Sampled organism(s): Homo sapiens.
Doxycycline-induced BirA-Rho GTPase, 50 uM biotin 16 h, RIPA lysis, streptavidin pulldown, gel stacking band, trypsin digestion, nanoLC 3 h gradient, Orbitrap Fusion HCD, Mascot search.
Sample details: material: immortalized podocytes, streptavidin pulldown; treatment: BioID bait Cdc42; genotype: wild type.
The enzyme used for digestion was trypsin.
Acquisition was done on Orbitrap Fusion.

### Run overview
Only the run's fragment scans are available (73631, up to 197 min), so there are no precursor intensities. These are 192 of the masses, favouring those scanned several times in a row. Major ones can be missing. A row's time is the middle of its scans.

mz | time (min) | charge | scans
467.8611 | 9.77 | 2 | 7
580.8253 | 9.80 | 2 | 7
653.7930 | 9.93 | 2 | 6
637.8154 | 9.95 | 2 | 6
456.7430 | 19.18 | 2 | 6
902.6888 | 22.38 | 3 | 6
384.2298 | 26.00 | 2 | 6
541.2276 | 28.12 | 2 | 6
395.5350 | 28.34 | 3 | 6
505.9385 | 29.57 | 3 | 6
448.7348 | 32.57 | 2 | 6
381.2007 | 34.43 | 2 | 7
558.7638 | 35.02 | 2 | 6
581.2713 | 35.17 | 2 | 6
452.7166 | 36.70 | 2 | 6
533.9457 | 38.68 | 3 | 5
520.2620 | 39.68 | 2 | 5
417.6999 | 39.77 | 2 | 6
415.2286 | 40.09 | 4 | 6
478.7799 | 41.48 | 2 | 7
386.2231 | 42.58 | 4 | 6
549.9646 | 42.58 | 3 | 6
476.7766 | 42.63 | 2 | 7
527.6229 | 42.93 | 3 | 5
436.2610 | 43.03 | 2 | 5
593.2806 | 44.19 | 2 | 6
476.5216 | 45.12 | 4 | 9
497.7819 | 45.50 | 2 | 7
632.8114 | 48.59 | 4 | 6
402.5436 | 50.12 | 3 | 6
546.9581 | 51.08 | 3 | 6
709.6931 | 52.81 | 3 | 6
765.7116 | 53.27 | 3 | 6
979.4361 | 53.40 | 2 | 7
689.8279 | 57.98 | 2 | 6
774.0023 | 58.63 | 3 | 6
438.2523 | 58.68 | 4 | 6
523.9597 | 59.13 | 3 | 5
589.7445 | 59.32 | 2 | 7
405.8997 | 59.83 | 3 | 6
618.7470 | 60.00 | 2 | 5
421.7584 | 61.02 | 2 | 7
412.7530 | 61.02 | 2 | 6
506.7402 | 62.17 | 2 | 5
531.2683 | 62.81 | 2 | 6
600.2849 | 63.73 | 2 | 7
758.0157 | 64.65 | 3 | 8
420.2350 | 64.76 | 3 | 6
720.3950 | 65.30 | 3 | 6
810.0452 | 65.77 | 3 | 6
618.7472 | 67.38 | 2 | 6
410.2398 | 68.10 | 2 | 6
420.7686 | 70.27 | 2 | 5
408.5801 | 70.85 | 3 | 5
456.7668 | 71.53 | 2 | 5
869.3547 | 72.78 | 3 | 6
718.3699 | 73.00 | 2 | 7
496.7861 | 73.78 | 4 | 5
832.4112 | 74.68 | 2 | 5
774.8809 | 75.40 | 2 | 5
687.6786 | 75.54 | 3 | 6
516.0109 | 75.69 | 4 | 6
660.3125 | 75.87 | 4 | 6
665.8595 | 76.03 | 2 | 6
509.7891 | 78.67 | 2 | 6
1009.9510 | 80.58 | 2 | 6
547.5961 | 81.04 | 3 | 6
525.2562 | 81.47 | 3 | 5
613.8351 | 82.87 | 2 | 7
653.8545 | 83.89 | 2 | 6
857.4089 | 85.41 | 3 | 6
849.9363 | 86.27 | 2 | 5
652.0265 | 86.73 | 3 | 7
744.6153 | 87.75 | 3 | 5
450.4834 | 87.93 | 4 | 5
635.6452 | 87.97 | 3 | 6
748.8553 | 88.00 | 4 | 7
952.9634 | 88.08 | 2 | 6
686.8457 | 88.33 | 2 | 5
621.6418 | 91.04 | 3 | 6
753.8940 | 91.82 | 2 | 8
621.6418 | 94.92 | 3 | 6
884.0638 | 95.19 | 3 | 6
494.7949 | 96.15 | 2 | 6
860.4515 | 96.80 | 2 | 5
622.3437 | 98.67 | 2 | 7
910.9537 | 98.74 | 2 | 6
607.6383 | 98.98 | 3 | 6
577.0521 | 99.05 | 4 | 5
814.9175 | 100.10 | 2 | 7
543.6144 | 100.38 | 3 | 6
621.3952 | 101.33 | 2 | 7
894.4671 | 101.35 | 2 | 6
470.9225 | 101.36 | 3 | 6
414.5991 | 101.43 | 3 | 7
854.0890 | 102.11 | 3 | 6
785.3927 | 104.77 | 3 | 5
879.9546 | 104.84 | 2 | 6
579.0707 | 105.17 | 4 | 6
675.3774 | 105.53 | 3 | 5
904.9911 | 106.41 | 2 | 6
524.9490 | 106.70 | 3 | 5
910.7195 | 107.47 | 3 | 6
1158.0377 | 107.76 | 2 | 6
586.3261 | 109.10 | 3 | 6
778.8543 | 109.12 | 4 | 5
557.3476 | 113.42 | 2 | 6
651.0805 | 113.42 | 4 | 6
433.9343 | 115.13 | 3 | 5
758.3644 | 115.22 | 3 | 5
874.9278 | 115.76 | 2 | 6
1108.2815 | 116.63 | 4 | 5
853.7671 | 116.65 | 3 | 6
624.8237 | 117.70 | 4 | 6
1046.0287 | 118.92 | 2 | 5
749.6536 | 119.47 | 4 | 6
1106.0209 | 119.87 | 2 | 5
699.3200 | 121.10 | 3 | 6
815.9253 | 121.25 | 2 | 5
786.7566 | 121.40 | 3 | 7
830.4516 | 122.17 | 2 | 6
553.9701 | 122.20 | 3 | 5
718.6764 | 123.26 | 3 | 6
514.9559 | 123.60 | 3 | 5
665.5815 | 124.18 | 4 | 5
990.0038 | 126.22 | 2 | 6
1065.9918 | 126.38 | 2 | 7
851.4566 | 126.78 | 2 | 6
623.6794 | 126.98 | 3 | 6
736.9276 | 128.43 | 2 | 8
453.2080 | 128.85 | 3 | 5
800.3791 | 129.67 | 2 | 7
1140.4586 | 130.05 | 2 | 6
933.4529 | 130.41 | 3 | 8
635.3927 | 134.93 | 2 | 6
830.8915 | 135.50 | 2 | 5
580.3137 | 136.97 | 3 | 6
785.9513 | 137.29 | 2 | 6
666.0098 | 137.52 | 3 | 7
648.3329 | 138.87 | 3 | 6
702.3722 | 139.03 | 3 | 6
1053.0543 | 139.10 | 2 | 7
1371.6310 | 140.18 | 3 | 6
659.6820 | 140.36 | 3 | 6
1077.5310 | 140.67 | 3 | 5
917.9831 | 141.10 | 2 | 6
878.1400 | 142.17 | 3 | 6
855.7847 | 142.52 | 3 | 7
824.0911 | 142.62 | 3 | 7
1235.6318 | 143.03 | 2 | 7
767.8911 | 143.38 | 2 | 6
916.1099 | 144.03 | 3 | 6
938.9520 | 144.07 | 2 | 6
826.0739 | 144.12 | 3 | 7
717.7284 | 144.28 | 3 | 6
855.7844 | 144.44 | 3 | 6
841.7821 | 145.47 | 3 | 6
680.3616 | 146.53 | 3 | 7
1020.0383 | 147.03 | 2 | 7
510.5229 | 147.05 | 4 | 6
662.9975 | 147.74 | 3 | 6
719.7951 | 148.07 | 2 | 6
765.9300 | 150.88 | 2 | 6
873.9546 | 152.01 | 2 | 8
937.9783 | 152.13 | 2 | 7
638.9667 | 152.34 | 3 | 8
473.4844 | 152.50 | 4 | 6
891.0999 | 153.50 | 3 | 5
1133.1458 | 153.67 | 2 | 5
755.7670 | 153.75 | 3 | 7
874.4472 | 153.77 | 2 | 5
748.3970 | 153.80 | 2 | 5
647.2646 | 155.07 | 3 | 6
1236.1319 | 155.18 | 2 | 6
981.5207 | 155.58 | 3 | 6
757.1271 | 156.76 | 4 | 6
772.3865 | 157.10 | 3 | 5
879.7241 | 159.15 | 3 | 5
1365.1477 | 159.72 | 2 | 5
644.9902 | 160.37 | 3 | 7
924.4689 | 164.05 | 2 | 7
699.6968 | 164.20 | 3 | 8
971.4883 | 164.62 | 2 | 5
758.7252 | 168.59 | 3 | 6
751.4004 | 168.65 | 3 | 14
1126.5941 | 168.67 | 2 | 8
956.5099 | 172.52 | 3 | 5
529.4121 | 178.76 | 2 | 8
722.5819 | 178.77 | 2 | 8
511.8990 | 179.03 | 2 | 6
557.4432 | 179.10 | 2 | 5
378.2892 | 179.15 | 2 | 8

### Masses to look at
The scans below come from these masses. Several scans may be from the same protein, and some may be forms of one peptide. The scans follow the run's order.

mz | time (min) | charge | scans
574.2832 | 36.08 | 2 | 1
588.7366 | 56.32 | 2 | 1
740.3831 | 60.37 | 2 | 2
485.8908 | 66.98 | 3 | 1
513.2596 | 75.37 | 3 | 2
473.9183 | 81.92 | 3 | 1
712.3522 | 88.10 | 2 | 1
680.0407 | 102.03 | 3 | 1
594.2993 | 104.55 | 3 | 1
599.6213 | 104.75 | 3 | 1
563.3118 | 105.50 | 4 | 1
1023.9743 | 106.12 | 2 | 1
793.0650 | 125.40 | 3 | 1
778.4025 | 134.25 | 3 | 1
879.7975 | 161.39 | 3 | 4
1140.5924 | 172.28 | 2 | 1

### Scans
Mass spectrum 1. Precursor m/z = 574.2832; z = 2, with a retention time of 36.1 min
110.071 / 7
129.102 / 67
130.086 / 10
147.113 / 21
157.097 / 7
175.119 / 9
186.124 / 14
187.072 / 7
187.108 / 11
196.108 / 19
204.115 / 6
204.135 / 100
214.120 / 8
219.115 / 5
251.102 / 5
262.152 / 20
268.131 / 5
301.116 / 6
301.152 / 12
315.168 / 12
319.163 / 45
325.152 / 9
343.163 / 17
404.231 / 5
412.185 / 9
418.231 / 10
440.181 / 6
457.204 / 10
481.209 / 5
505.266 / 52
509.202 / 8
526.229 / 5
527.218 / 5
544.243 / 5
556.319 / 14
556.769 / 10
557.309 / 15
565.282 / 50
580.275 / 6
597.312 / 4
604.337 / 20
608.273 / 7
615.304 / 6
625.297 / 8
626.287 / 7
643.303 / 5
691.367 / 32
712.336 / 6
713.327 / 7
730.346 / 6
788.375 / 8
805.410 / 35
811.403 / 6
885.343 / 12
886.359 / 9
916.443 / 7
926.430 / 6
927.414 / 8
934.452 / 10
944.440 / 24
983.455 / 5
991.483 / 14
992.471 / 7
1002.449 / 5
Best match: (+27.99)-KGENSVSVDGK
Est. probability: 0.90
Peak annotations: [(147.113, "y1"), (204.135, "y2"), (319.163, "y3"), (418.231, "y4"), (505.266, "y5"), (604.337, "y6"), (691.367, "y7"), (805.410, "y8"), (934.452, "y9"), (991.483, "y10"), (157.097, "b1"), (214.120, "b2"), (343.163, "b3"), (457.204, "b4"), (544.243, "b5"), (643.303, "b6"), (730.346, "b7"), (944.440, "b9"), (130.086, "y1-NH3"), (187.108, "y2-NH3"), (301.152, "y3-H2O"), (788.375, "y8-NH3"), (916.443, "y9-H2O"), (196.108, "b2-H2O"), (325.152, "b3-H2O"), (440.181, "b4-NH3"), (526.229, "b5-H2O"), (527.218, "b5-NH3"), (625.297, "b6-H2O"), (626.287, "b6-NH3"), (712.336, "b7-H2O"), (713.327, "b7-NH3"), (811.403, "b8-H2O"), (926.430, "b9-H2O"), (927.414, "b9-NH3"), (983.455, "b10-H2O"), (129.102, "a1"), (186.124, "a2"), (315.168, "a3"), (565.282, "parent-H2O++"), (187.072, "internal-GE"), (301.116, "internal-GEN")]

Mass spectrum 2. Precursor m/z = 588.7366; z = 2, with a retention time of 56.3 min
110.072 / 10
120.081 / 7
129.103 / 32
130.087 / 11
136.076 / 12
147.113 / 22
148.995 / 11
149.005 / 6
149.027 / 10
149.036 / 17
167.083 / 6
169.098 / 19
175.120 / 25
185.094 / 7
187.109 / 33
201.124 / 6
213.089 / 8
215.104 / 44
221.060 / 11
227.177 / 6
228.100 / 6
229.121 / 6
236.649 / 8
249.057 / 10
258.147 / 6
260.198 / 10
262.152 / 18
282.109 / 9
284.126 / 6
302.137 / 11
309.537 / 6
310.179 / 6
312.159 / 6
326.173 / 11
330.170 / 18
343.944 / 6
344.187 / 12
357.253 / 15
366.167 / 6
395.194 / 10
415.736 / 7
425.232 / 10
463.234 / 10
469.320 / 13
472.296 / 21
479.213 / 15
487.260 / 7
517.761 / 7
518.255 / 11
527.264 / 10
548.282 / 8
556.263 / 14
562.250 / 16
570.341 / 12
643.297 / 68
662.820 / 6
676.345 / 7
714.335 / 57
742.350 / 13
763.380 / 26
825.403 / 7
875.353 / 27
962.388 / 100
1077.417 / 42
Best match: VDSC(+58.01)ASMYSR
Est. probability: 0.99
Peak annotations: [(175.120, "y1"), (262.152, "y2"), (556.263, "y4"), (643.297, "y5"), (714.335, "y6"), (875.353, "y7"), (962.388, "y8"), (1077.417, "y9"), (215.104, "b2"), (302.137, "b3"), (284.126, "b3-H2O"), (187.109, "a2"), (221.060, "internal-SC(+58.01)-CO"), (249.057, "internal-SC(+58.01)"), (136.076, "Imm-Y")]

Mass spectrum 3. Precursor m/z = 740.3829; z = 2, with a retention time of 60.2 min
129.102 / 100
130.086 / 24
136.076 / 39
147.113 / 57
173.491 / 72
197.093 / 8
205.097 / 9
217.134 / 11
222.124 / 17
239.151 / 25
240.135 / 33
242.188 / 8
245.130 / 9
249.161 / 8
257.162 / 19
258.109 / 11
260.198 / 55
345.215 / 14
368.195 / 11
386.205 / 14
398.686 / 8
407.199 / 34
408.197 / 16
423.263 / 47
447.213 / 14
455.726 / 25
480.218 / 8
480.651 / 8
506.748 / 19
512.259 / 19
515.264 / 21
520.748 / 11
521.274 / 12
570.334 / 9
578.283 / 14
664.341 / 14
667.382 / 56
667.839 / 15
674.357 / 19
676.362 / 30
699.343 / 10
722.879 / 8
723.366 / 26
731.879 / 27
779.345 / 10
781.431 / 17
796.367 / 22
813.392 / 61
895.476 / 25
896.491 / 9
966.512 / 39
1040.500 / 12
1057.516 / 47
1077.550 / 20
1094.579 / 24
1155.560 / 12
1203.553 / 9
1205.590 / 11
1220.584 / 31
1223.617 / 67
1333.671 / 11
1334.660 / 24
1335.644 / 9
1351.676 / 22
Best match: KQEQANNPFYIK
Est. probability: 0.99
Peak annotations: [(147.113, "y1"), (260.198, "y2"), (423.263, "y3"), (570.334, "y4"), (667.382, "y5"), (781.431, "y6"), (895.476, "y7"), (966.512, "y8"), (1094.579, "y9"), (1223.617, "y10"), (1351.676, "y11"), (257.162, "b2"), (386.205, "b3"), (699.343, "b6"), (813.392, "b7"), (407.199, "b7++"), (455.726, "b8++"), (1057.516, "b9"), (1220.584, "b10"), (1333.671, "b11"), (129.102, "y1-H2O"), (130.086, "y1-NH3"), (242.188, "y2-H2O"), (1077.550, "y9-NH3"), (1205.590, "y10-H2O"), (1334.660, "y11-NH3"), (239.151, "b2-H2O"), (240.135, "b2-NH3"), (368.195, "b3-H2O"), (796.367, "b7-NH3"), (398.686, "b7-NH3++"), (447.213, "b8-NH3++"), (1040.500, "b9-NH3"), (520.748, "b9-NH3++"), (1203.553, "b10-NH3"), (731.879, "parent-NH3++"), (217.134, "internal-PF-CO"), (245.130, "internal-PF"), (258.109, "internal-QE"), (408.197, "internal-PFY"), (136.076, "Imm-Y")]

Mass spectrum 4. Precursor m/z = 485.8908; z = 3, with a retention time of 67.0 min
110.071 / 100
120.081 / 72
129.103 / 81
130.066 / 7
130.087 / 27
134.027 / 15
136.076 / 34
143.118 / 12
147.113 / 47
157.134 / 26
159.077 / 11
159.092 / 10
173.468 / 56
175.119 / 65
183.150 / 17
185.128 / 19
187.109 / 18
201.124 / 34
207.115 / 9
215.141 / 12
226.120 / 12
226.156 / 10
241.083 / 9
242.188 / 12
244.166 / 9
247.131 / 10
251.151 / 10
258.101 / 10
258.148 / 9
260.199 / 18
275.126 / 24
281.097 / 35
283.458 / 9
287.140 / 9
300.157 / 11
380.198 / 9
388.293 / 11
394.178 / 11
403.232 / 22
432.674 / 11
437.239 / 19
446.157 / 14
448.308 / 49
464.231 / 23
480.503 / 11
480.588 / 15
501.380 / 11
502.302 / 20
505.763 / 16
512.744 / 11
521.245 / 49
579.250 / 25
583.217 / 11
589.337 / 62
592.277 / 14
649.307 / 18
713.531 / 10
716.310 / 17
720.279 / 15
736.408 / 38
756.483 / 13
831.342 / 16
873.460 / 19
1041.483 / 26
Best match: C(+58.01)FHHHFSVVER
Est. probability: 0.99
Peak annotations: [(175.119, "y1"), (403.232, "y3"), (502.302, "y4"), (589.337, "y5"), (736.408, "y6"), (873.460, "y7"), (437.239, "y7++"), (505.763, "y8++"), (446.157, "b3"), (583.217, "b4"), (720.279, "b5"), (287.140, "y2-NH3"), (134.027, "a1"), (281.097, "a2"), (110.071, "Imm-H"), (120.081, "Imm-F")]

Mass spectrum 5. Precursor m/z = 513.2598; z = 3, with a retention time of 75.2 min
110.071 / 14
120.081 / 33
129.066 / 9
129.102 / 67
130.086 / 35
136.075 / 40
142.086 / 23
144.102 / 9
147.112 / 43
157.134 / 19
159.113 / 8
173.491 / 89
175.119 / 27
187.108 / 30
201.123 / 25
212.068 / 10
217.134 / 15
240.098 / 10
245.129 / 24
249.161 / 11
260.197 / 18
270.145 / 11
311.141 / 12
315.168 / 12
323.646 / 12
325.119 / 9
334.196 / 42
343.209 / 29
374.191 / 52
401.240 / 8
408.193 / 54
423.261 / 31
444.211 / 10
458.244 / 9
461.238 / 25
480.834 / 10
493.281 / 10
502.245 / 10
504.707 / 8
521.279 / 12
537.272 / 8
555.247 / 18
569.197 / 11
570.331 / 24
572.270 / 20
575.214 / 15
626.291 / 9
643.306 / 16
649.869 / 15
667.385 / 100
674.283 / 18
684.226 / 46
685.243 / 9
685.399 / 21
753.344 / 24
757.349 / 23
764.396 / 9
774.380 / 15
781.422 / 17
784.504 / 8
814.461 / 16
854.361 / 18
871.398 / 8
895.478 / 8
Against scan 3, the neutral mass is about 58.01 Da heavier. The peaks in common include scan 3's y1, y2, y3, y4, y5, y6 and y7. Moved by the same mass: scan 3's b2 to 315.168, b3 to 444.211, b6 to 757.349, b7 to 871.398.
Best match: K(+58.01)QEQANNPFYIK
Est. probability: 0.75
Runners-up: none of these, 0.25
Peak annotations: [(147.112, "y1"), (260.197, "y2"), (423.261, "y3"), (570.331, "y4"), (667.385, "y5"), (334.196, "y5++"), (781.422, "y6"), (895.478, "y7"), (315.168, "b2"), (444.211, "b3"), (572.270, "b4"), (643.306, "b5"), (757.349, "b6"), (871.398, "b7"), (129.102, "y1-H2O"), (130.086, "y1-NH3"), (764.396, "y6-NH3"), (555.247, "b4-NH3"), (854.361, "b7-NH3"), (159.113, "a1"), (408.193, "internal-PFY"), (521.279, "internal-PFYI"), (120.081, "Imm-F"), (136.075, "Imm-Y")]

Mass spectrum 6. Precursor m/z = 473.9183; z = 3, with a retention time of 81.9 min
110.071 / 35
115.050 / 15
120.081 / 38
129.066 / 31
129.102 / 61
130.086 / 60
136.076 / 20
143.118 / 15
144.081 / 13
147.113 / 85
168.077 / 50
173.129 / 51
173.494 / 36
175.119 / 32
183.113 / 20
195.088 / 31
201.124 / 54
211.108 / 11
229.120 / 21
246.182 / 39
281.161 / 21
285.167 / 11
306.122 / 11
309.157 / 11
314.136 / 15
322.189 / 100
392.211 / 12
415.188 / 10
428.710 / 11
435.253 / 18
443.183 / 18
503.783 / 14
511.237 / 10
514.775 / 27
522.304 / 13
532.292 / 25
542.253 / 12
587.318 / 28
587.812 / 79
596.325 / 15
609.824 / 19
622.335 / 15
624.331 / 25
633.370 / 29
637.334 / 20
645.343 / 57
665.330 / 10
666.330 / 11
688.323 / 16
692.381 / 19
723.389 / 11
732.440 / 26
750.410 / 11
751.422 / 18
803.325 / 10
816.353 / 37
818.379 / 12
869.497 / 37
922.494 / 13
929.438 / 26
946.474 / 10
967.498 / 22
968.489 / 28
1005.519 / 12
Best match: (+27.99)-SIQGHHVC(+58.01)LLVK
Est. probability: 0.75
Runners-up: S(+27.99)IQGHHVC(+58.01)LLVK, 0.10; none of these, 0.15
Peak annotations for the first candidate: [(147.113, "y1"), (246.182, "y2"), (633.370, "y5"), (732.440, "y6"), (869.497, "y7"), (435.253, "y7++"), (503.783, "y8++"), (532.292, "y9++"), (596.325, "y10++"), (229.120, "b2"), (688.323, "b6"), (637.334, "b11++"), (129.102, "y1-H2O"), (130.086, "y1-NH3"), (587.812, "y10-NH3++"), (211.108, "b2-H2O"), (201.124, "a2"), (511.237, "internal-HVC(+58.01)L"), (110.071, "Imm-H")]

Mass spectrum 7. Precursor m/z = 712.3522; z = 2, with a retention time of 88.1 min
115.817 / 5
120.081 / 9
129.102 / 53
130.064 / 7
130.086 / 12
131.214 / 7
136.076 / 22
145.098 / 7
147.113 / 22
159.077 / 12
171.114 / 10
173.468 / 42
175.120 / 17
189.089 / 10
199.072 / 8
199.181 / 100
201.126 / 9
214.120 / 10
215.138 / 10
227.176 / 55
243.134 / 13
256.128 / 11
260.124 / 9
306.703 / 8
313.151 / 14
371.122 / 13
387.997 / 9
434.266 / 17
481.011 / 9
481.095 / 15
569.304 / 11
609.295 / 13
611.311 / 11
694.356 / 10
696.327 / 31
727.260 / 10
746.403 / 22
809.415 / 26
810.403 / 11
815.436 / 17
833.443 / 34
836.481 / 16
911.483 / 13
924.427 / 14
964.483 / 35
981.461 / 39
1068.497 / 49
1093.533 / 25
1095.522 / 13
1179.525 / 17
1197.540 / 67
Best match: LLESGDLSM(+15.99)SS(+27.99)IK
Est. probability: 0.30
Runners-up: LLESGDLSM(+15.99)S(+27.99)SIK, 0.30; LLESGDLS(+27.99)M(+15.99)SSIK, 0.30
Peak annotations for the first candidate: [(147.113, "y1"), (609.295, "y5"), (696.327, "y6"), (809.415, "y7"), (924.427, "y8"), (981.461, "y9"), (1068.497, "y10"), (1197.540, "y11"), (227.176, "b2"), (129.102, "y1-H2O"), (130.086, "y1-NH3"), (1179.525, "y11-H2O"), (199.181, "a2"), (201.126, "internal-LS"), (215.138, "internal-LE-CO"), (243.134, "internal-LE")]

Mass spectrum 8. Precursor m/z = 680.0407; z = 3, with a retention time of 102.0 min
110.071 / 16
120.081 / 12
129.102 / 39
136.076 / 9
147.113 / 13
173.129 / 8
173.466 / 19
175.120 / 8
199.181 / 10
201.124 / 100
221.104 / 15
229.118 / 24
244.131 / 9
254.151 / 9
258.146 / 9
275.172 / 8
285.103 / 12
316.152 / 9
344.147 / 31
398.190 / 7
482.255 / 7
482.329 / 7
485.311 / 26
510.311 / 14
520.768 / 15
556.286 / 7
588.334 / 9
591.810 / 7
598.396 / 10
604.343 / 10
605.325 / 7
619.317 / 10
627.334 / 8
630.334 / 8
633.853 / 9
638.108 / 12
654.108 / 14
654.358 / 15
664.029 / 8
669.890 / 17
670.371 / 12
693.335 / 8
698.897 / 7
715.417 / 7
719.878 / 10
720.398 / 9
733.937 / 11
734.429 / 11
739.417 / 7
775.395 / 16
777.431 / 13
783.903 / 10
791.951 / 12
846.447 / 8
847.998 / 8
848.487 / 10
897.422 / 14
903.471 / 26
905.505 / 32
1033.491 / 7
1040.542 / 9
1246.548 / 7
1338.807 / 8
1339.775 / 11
Best match: DIDLDKPLADSEKLPIQK
Est. probability: 0.90
Peak annotations: [(147.113, "y1"), (275.172, "y2"), (485.311, "y4"), (598.396, "y5"), (669.890, "y12++"), (733.937, "y13++"), (847.998, "y15++"), (905.505, "y16++"), (229.118, "b2"), (344.147, "b3"), (129.102, "y1-H2O"), (258.146, "y2-NH3"), (201.124, "a2"), (316.152, "a3")]

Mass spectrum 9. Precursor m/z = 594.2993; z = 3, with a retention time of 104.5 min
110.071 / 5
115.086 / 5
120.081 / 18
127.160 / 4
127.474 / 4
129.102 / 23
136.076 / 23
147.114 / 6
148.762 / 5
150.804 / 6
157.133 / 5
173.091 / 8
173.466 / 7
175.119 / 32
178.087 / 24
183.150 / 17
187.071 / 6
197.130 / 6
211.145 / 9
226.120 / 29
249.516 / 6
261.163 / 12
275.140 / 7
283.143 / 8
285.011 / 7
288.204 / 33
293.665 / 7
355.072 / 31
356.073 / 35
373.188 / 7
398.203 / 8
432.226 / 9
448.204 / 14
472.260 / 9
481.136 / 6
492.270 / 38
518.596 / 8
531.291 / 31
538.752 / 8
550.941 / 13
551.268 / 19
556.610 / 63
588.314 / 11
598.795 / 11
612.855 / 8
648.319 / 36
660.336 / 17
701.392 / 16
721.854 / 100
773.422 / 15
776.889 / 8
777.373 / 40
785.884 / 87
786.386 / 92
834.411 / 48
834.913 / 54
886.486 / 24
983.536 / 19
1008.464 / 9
Best match: LPQFVQSADLEVQER and a sodium ion in place of a proton (+21.982 Da), position not fixed by the fragments
Est. probability: 0.90
Peak annotations: [(175.119, "y1"), (432.226, "y3"), (531.291, "y4"), (660.336, "y5"), (773.422, "y6"), (648.319, "y11++"), (721.854, "y12++"), (785.884, "y13++"), (834.411, "y14++"), (556.610, "y14+++"), (211.145, "b2"), (777.373, "y13-NH3++"), (183.150, "a2"), (373.188, "internal-PQF"), (472.260, "internal-PQFV"), (120.081, "Imm-F"), (786.386, "y13++ 13C"), (834.913, "y14++ 13C")]

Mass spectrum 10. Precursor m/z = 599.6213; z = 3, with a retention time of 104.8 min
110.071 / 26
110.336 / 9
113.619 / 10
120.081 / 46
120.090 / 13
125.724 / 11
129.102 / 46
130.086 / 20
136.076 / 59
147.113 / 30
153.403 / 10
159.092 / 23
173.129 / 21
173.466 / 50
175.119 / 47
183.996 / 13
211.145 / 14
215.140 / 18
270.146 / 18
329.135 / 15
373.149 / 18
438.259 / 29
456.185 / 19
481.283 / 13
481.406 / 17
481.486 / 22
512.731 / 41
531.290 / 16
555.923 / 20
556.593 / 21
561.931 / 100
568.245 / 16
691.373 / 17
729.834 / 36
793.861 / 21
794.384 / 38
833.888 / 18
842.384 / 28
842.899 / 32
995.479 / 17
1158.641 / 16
Best match: LPQFVQSADLEVQER with a calcium ion in place of two protons (+37.947 Da); the site is not settled
Est. probability: 0.40
Runners-up: none of these, 0.60
Peak annotations: [(175.119, "y1"), (531.290, "y4"), (729.834, "y12++"), (793.861, "y13++"), (842.384, "y14++"), (561.931, "y14+++"), (211.145, "b2"), (120.081, "Imm-F")]

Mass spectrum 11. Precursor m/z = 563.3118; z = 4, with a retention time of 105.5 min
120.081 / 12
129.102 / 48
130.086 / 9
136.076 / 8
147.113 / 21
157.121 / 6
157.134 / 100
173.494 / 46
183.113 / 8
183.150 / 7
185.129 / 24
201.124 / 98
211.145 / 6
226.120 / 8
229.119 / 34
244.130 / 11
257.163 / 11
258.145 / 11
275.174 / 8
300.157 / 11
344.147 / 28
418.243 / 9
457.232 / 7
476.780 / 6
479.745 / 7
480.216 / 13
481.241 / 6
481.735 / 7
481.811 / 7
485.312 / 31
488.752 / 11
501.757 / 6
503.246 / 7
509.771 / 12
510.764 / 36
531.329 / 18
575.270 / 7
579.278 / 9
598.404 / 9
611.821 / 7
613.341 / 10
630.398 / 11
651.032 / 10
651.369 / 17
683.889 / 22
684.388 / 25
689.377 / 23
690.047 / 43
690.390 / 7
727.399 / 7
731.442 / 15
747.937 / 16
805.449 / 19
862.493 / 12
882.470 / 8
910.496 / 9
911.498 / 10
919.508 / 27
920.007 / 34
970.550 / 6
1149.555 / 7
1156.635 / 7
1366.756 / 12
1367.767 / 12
Relative to scan 8, the neutral mass is about 212.12 Da heavier. Shared peaks include scan 8's y1, y2, y4 and y5.
Best match: ALDIDLDKPLADS(+27.99)EKLPIQK
Est. probability: 0.70
Runners-up: ALDIDLDKPLADSEK(+27.99)LPIQK, 0.15; none of these, 0.15
Peak annotations for the first candidate: [(147.113, "y1"), (275.174, "y2"), (485.312, "y4"), (598.404, "y5"), (970.550, "y8"), (1156.635, "y10"), (1366.756, "y12"), (683.889, "y12++"), (747.937, "y13++"), (805.449, "y14++"), (919.508, "y16++"), (613.341, "y16+++"), (651.032, "y17+++"), (689.377, "y18+++"), (185.129, "b2"), (300.157, "b3"), (129.102, "y1-H2O"), (130.086, "y1-NH3"), (257.163, "y2-H2O"), (258.145, "y2-NH3"), (476.780, "y8-H2O++"), (910.496, "y16-H2O++"), (157.134, "a2"), (344.147, "internal-DID"), (457.232, "internal-LDID"), (651.369, "y17+++ 13C"), (684.388, "y12++ 13C"), (920.007, "y16++ 13C"), (1367.767, "y12 13C")]

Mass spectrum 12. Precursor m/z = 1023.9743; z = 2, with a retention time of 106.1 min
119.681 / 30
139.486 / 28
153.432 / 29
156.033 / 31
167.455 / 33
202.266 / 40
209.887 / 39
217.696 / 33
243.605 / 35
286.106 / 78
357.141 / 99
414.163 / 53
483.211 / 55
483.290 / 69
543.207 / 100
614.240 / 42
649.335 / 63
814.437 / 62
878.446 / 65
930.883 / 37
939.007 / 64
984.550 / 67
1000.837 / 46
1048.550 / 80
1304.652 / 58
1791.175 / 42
Best match: (+27.99)-EQAGEAEGAQAVTQLM(+15.99)VDR
Est. probability: 0.90
Peak annotations: [(649.335, "y5"), (878.446, "y7"), (1048.550, "y9"), (1304.652, "y12"), (286.106, "b2"), (357.141, "b3"), (414.163, "b4"), (543.207, "b5"), (614.240, "b6"), (984.550, "y9-CH4SO")]

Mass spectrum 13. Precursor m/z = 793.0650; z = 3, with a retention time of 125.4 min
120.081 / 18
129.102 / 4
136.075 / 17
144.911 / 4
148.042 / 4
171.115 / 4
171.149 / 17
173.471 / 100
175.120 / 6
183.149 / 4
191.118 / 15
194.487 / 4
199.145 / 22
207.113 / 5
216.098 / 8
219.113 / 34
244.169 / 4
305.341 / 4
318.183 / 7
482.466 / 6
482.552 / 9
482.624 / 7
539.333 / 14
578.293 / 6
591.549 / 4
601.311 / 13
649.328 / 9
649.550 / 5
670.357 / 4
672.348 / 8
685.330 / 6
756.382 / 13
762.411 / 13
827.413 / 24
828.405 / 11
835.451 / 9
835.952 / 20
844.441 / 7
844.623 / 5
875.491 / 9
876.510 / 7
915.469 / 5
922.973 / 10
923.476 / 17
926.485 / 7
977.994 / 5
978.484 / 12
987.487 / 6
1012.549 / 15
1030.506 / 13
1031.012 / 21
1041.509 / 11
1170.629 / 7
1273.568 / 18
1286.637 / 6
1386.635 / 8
Best match: FAVS(+27.99)QM(+15.99)SALLDSAHLLASSTQR
Est. probability: 0.60
Runners-up: FAVSQM(+15.99)S(+27.99)ALLDSAHLLASSTQR, 0.25; none of these, 0.15
Peak annotations for the first candidate: [(175.120, "y1"), (578.293, "y5"), (649.328, "y6"), (762.411, "y7"), (875.491, "y8"), (1012.549, "y9"), (1170.629, "y11"), (835.451, "y16++"), (1030.506, "y19++"), (219.113, "b2"), (318.183, "b3"), (987.487, "b19++"), (978.484, "b19-H2O++"), (191.118, "a2"), (120.081, "Imm-F"), (1031.012, "y19++ 13C")]

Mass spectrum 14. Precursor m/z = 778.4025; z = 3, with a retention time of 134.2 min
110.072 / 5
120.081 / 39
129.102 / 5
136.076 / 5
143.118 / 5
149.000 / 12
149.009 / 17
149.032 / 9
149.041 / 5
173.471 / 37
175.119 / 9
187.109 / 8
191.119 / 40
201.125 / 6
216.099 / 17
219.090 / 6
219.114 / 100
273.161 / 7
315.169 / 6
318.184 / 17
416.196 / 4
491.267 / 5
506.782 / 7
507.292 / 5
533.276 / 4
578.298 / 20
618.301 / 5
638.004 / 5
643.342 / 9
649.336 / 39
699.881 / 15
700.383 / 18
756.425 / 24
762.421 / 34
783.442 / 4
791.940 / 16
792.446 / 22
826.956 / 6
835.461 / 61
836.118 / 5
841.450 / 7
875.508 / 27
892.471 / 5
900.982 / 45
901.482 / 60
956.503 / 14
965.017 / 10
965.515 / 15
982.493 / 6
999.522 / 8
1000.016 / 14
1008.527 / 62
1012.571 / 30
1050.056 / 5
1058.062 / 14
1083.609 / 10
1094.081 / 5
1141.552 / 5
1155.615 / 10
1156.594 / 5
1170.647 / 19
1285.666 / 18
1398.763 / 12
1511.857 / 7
Best match: FAVSQMSALLDSAHLLASSTQR
Est. probability: 0.99
Peak annotations: [(175.119, "y1"), (491.267, "y4"), (578.298, "y5"), (649.336, "y6"), (762.421, "y7"), (875.508, "y8"), (1012.571, "y9"), (506.782, "y9++"), (1083.609, "y10"), (1170.647, "y11"), (1285.666, "y12"), (643.342, "y12++"), (1398.763, "y13"), (699.881, "y13++"), (1511.857, "y14"), (756.425, "y14++"), (791.940, "y15++"), (835.461, "y16++"), (900.982, "y17++"), (965.017, "y18++"), (1008.527, "y19++"), (1058.062, "y20++"), (219.114, "b2"), (318.184, "b3"), (533.276, "b5"), (965.515, "b19++"), (892.471, "y17-NH3++"), (999.522, "y19-H2O++"), (1000.016, "y19-NH3++"), (956.503, "b19-H2O++"), (191.119, "a2"), (187.109, "internal-VS"), (216.099, "internal-SQ"), (315.169, "internal-VSQ"), (110.072, "Imm-H"), (120.081, "Imm-F"), (700.383, "y13++ 13C"), (792.446, "y15++ 13C"), (901.482, "y17++ 13C")]

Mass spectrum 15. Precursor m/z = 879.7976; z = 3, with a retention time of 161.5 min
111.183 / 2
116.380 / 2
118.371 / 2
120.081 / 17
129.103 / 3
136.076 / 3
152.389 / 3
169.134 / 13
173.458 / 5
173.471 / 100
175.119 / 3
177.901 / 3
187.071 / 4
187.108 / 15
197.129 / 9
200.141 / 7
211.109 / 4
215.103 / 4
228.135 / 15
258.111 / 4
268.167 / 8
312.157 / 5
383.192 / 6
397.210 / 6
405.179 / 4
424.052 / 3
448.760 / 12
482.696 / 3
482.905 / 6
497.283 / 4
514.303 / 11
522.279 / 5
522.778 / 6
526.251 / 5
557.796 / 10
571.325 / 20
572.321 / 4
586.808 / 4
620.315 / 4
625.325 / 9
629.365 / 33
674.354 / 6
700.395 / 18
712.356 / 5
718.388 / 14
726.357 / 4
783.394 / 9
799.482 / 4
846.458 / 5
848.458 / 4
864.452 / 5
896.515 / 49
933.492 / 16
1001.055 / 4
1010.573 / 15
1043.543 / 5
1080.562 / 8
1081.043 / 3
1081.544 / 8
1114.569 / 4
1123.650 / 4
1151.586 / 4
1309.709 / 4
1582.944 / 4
Best match: DVPVAEEVSALFAGELNPVAPK(+58.01)AQK
Est. probability: 0.35
Runners-up: none of these, 0.65
Peak annotations: [(629.365, "y5"), (700.395, "y6"), (799.482, "y7"), (896.515, "y8"), (448.760, "y8++"), (1010.573, "y9"), (1123.650, "y10"), (1309.709, "y12"), (215.103, "b2"), (312.157, "b3"), (129.103, "y1-H2O"), (514.303, "y4-H2O"), (187.108, "a2"), (258.111, "internal-AGE"), (268.167, "internal-PVA"), (397.210, "internal-PVAE"), (405.179, "internal-FAGE"), (526.251, "internal-PVAEE"), (625.325, "internal-PVAEEV"), (120.081, "Imm-F")]

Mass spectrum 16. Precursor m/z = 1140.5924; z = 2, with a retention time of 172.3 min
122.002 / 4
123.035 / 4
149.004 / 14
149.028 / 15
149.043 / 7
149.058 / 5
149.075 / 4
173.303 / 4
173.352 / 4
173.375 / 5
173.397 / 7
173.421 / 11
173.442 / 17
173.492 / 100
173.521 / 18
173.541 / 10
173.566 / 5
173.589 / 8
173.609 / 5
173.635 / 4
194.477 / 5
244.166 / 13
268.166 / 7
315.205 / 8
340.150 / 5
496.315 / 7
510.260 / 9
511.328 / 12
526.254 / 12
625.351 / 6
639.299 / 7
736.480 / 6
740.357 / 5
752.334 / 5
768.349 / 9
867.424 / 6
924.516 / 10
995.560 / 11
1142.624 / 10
Best match: (+27.99)-DVPVAEEVSALFAGELNPVAPK
Est. probability: 0.85
Runners-up: none of these, 0.15
Peak annotations: [(244.166, "y2"), (315.205, "y3"), (511.328, "y5"), (924.516, "y9"), (995.560, "y10"), (1142.624, "y11"), (340.150, "b3"), (510.260, "b5"), (639.299, "b6"), (768.349, "b7"), (867.424, "b8"), (268.166, "internal-PVA"), (526.254, "internal-PVAEE")]

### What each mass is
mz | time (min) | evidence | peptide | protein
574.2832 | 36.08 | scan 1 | (+27.99)-KGENSVSVDGK | AP3D1
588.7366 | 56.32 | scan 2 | VDSC(+58.01)ASMYSR | AP3D1
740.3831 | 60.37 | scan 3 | KQEQANNPFYIK | AP3D1
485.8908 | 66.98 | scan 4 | C(+58.01)FHHHFSVVER | AP3D1
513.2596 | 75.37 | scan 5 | K(+58.01)QEQANNPFYIK (uncertain) | AP3D1, if the peptide is right
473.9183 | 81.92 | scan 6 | (+27.99)-SIQGHHVC(+58.01)LLVK (site uncertain) | AP3D1
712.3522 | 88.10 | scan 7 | LLESGDLSM(+15.99)SS(+27.99)IK (site uncertain) | AP3D1
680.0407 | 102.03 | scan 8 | DIDLDKPLADSEKLPIQK | AP3D1
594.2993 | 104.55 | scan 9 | LPQFVQSADLEVQER + a sodium ion in place of a proton (+21.982 Da) (site open) | AP3D1
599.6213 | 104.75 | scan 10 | LPQFVQSADLEVQER with a calcium ion in place of two protons (+37.947 Da); the site is not settled (only a guess) | AP3D1, if the peptide is right
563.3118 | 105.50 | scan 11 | ALDIDLDKPLADS(+27.99)EKLPIQK (site uncertain) | AP3D1
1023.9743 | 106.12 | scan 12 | (+27.99)-EQAGEAEGAQAVTQLM(+15.99)VDR | AP3D1
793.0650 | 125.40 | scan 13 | FAVS(+27.99)QM(+15.99)SALLDSAHLLASSTQR (site uncertain) | AP3D1
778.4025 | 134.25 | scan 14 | FAVSQMSALLDSAHLLASSTQR | AP3D1
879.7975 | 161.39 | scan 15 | DVPVAEEVSALFAGELNPVAPK(+58.01)AQK (only a guess) | AP3D1, if the peptide is right
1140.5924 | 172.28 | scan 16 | (+27.99)-DVPVAEEVSALFAGELNPVAPK | AP3D1

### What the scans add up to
- Scans 1, 2, 3, 4, 6, 7, 8, 9, 11, 12, 13, 14 and 16: 12 peptides of AP-3 complex subunit delta-1 (AP3D1, O14617). These scans cover residues 454-475, 538-571, 589-610, 673-684, 801-820, 1061-1073 and 1089-1132 of its 1153 residues. Scans 5, 10 and 15 may belong here too.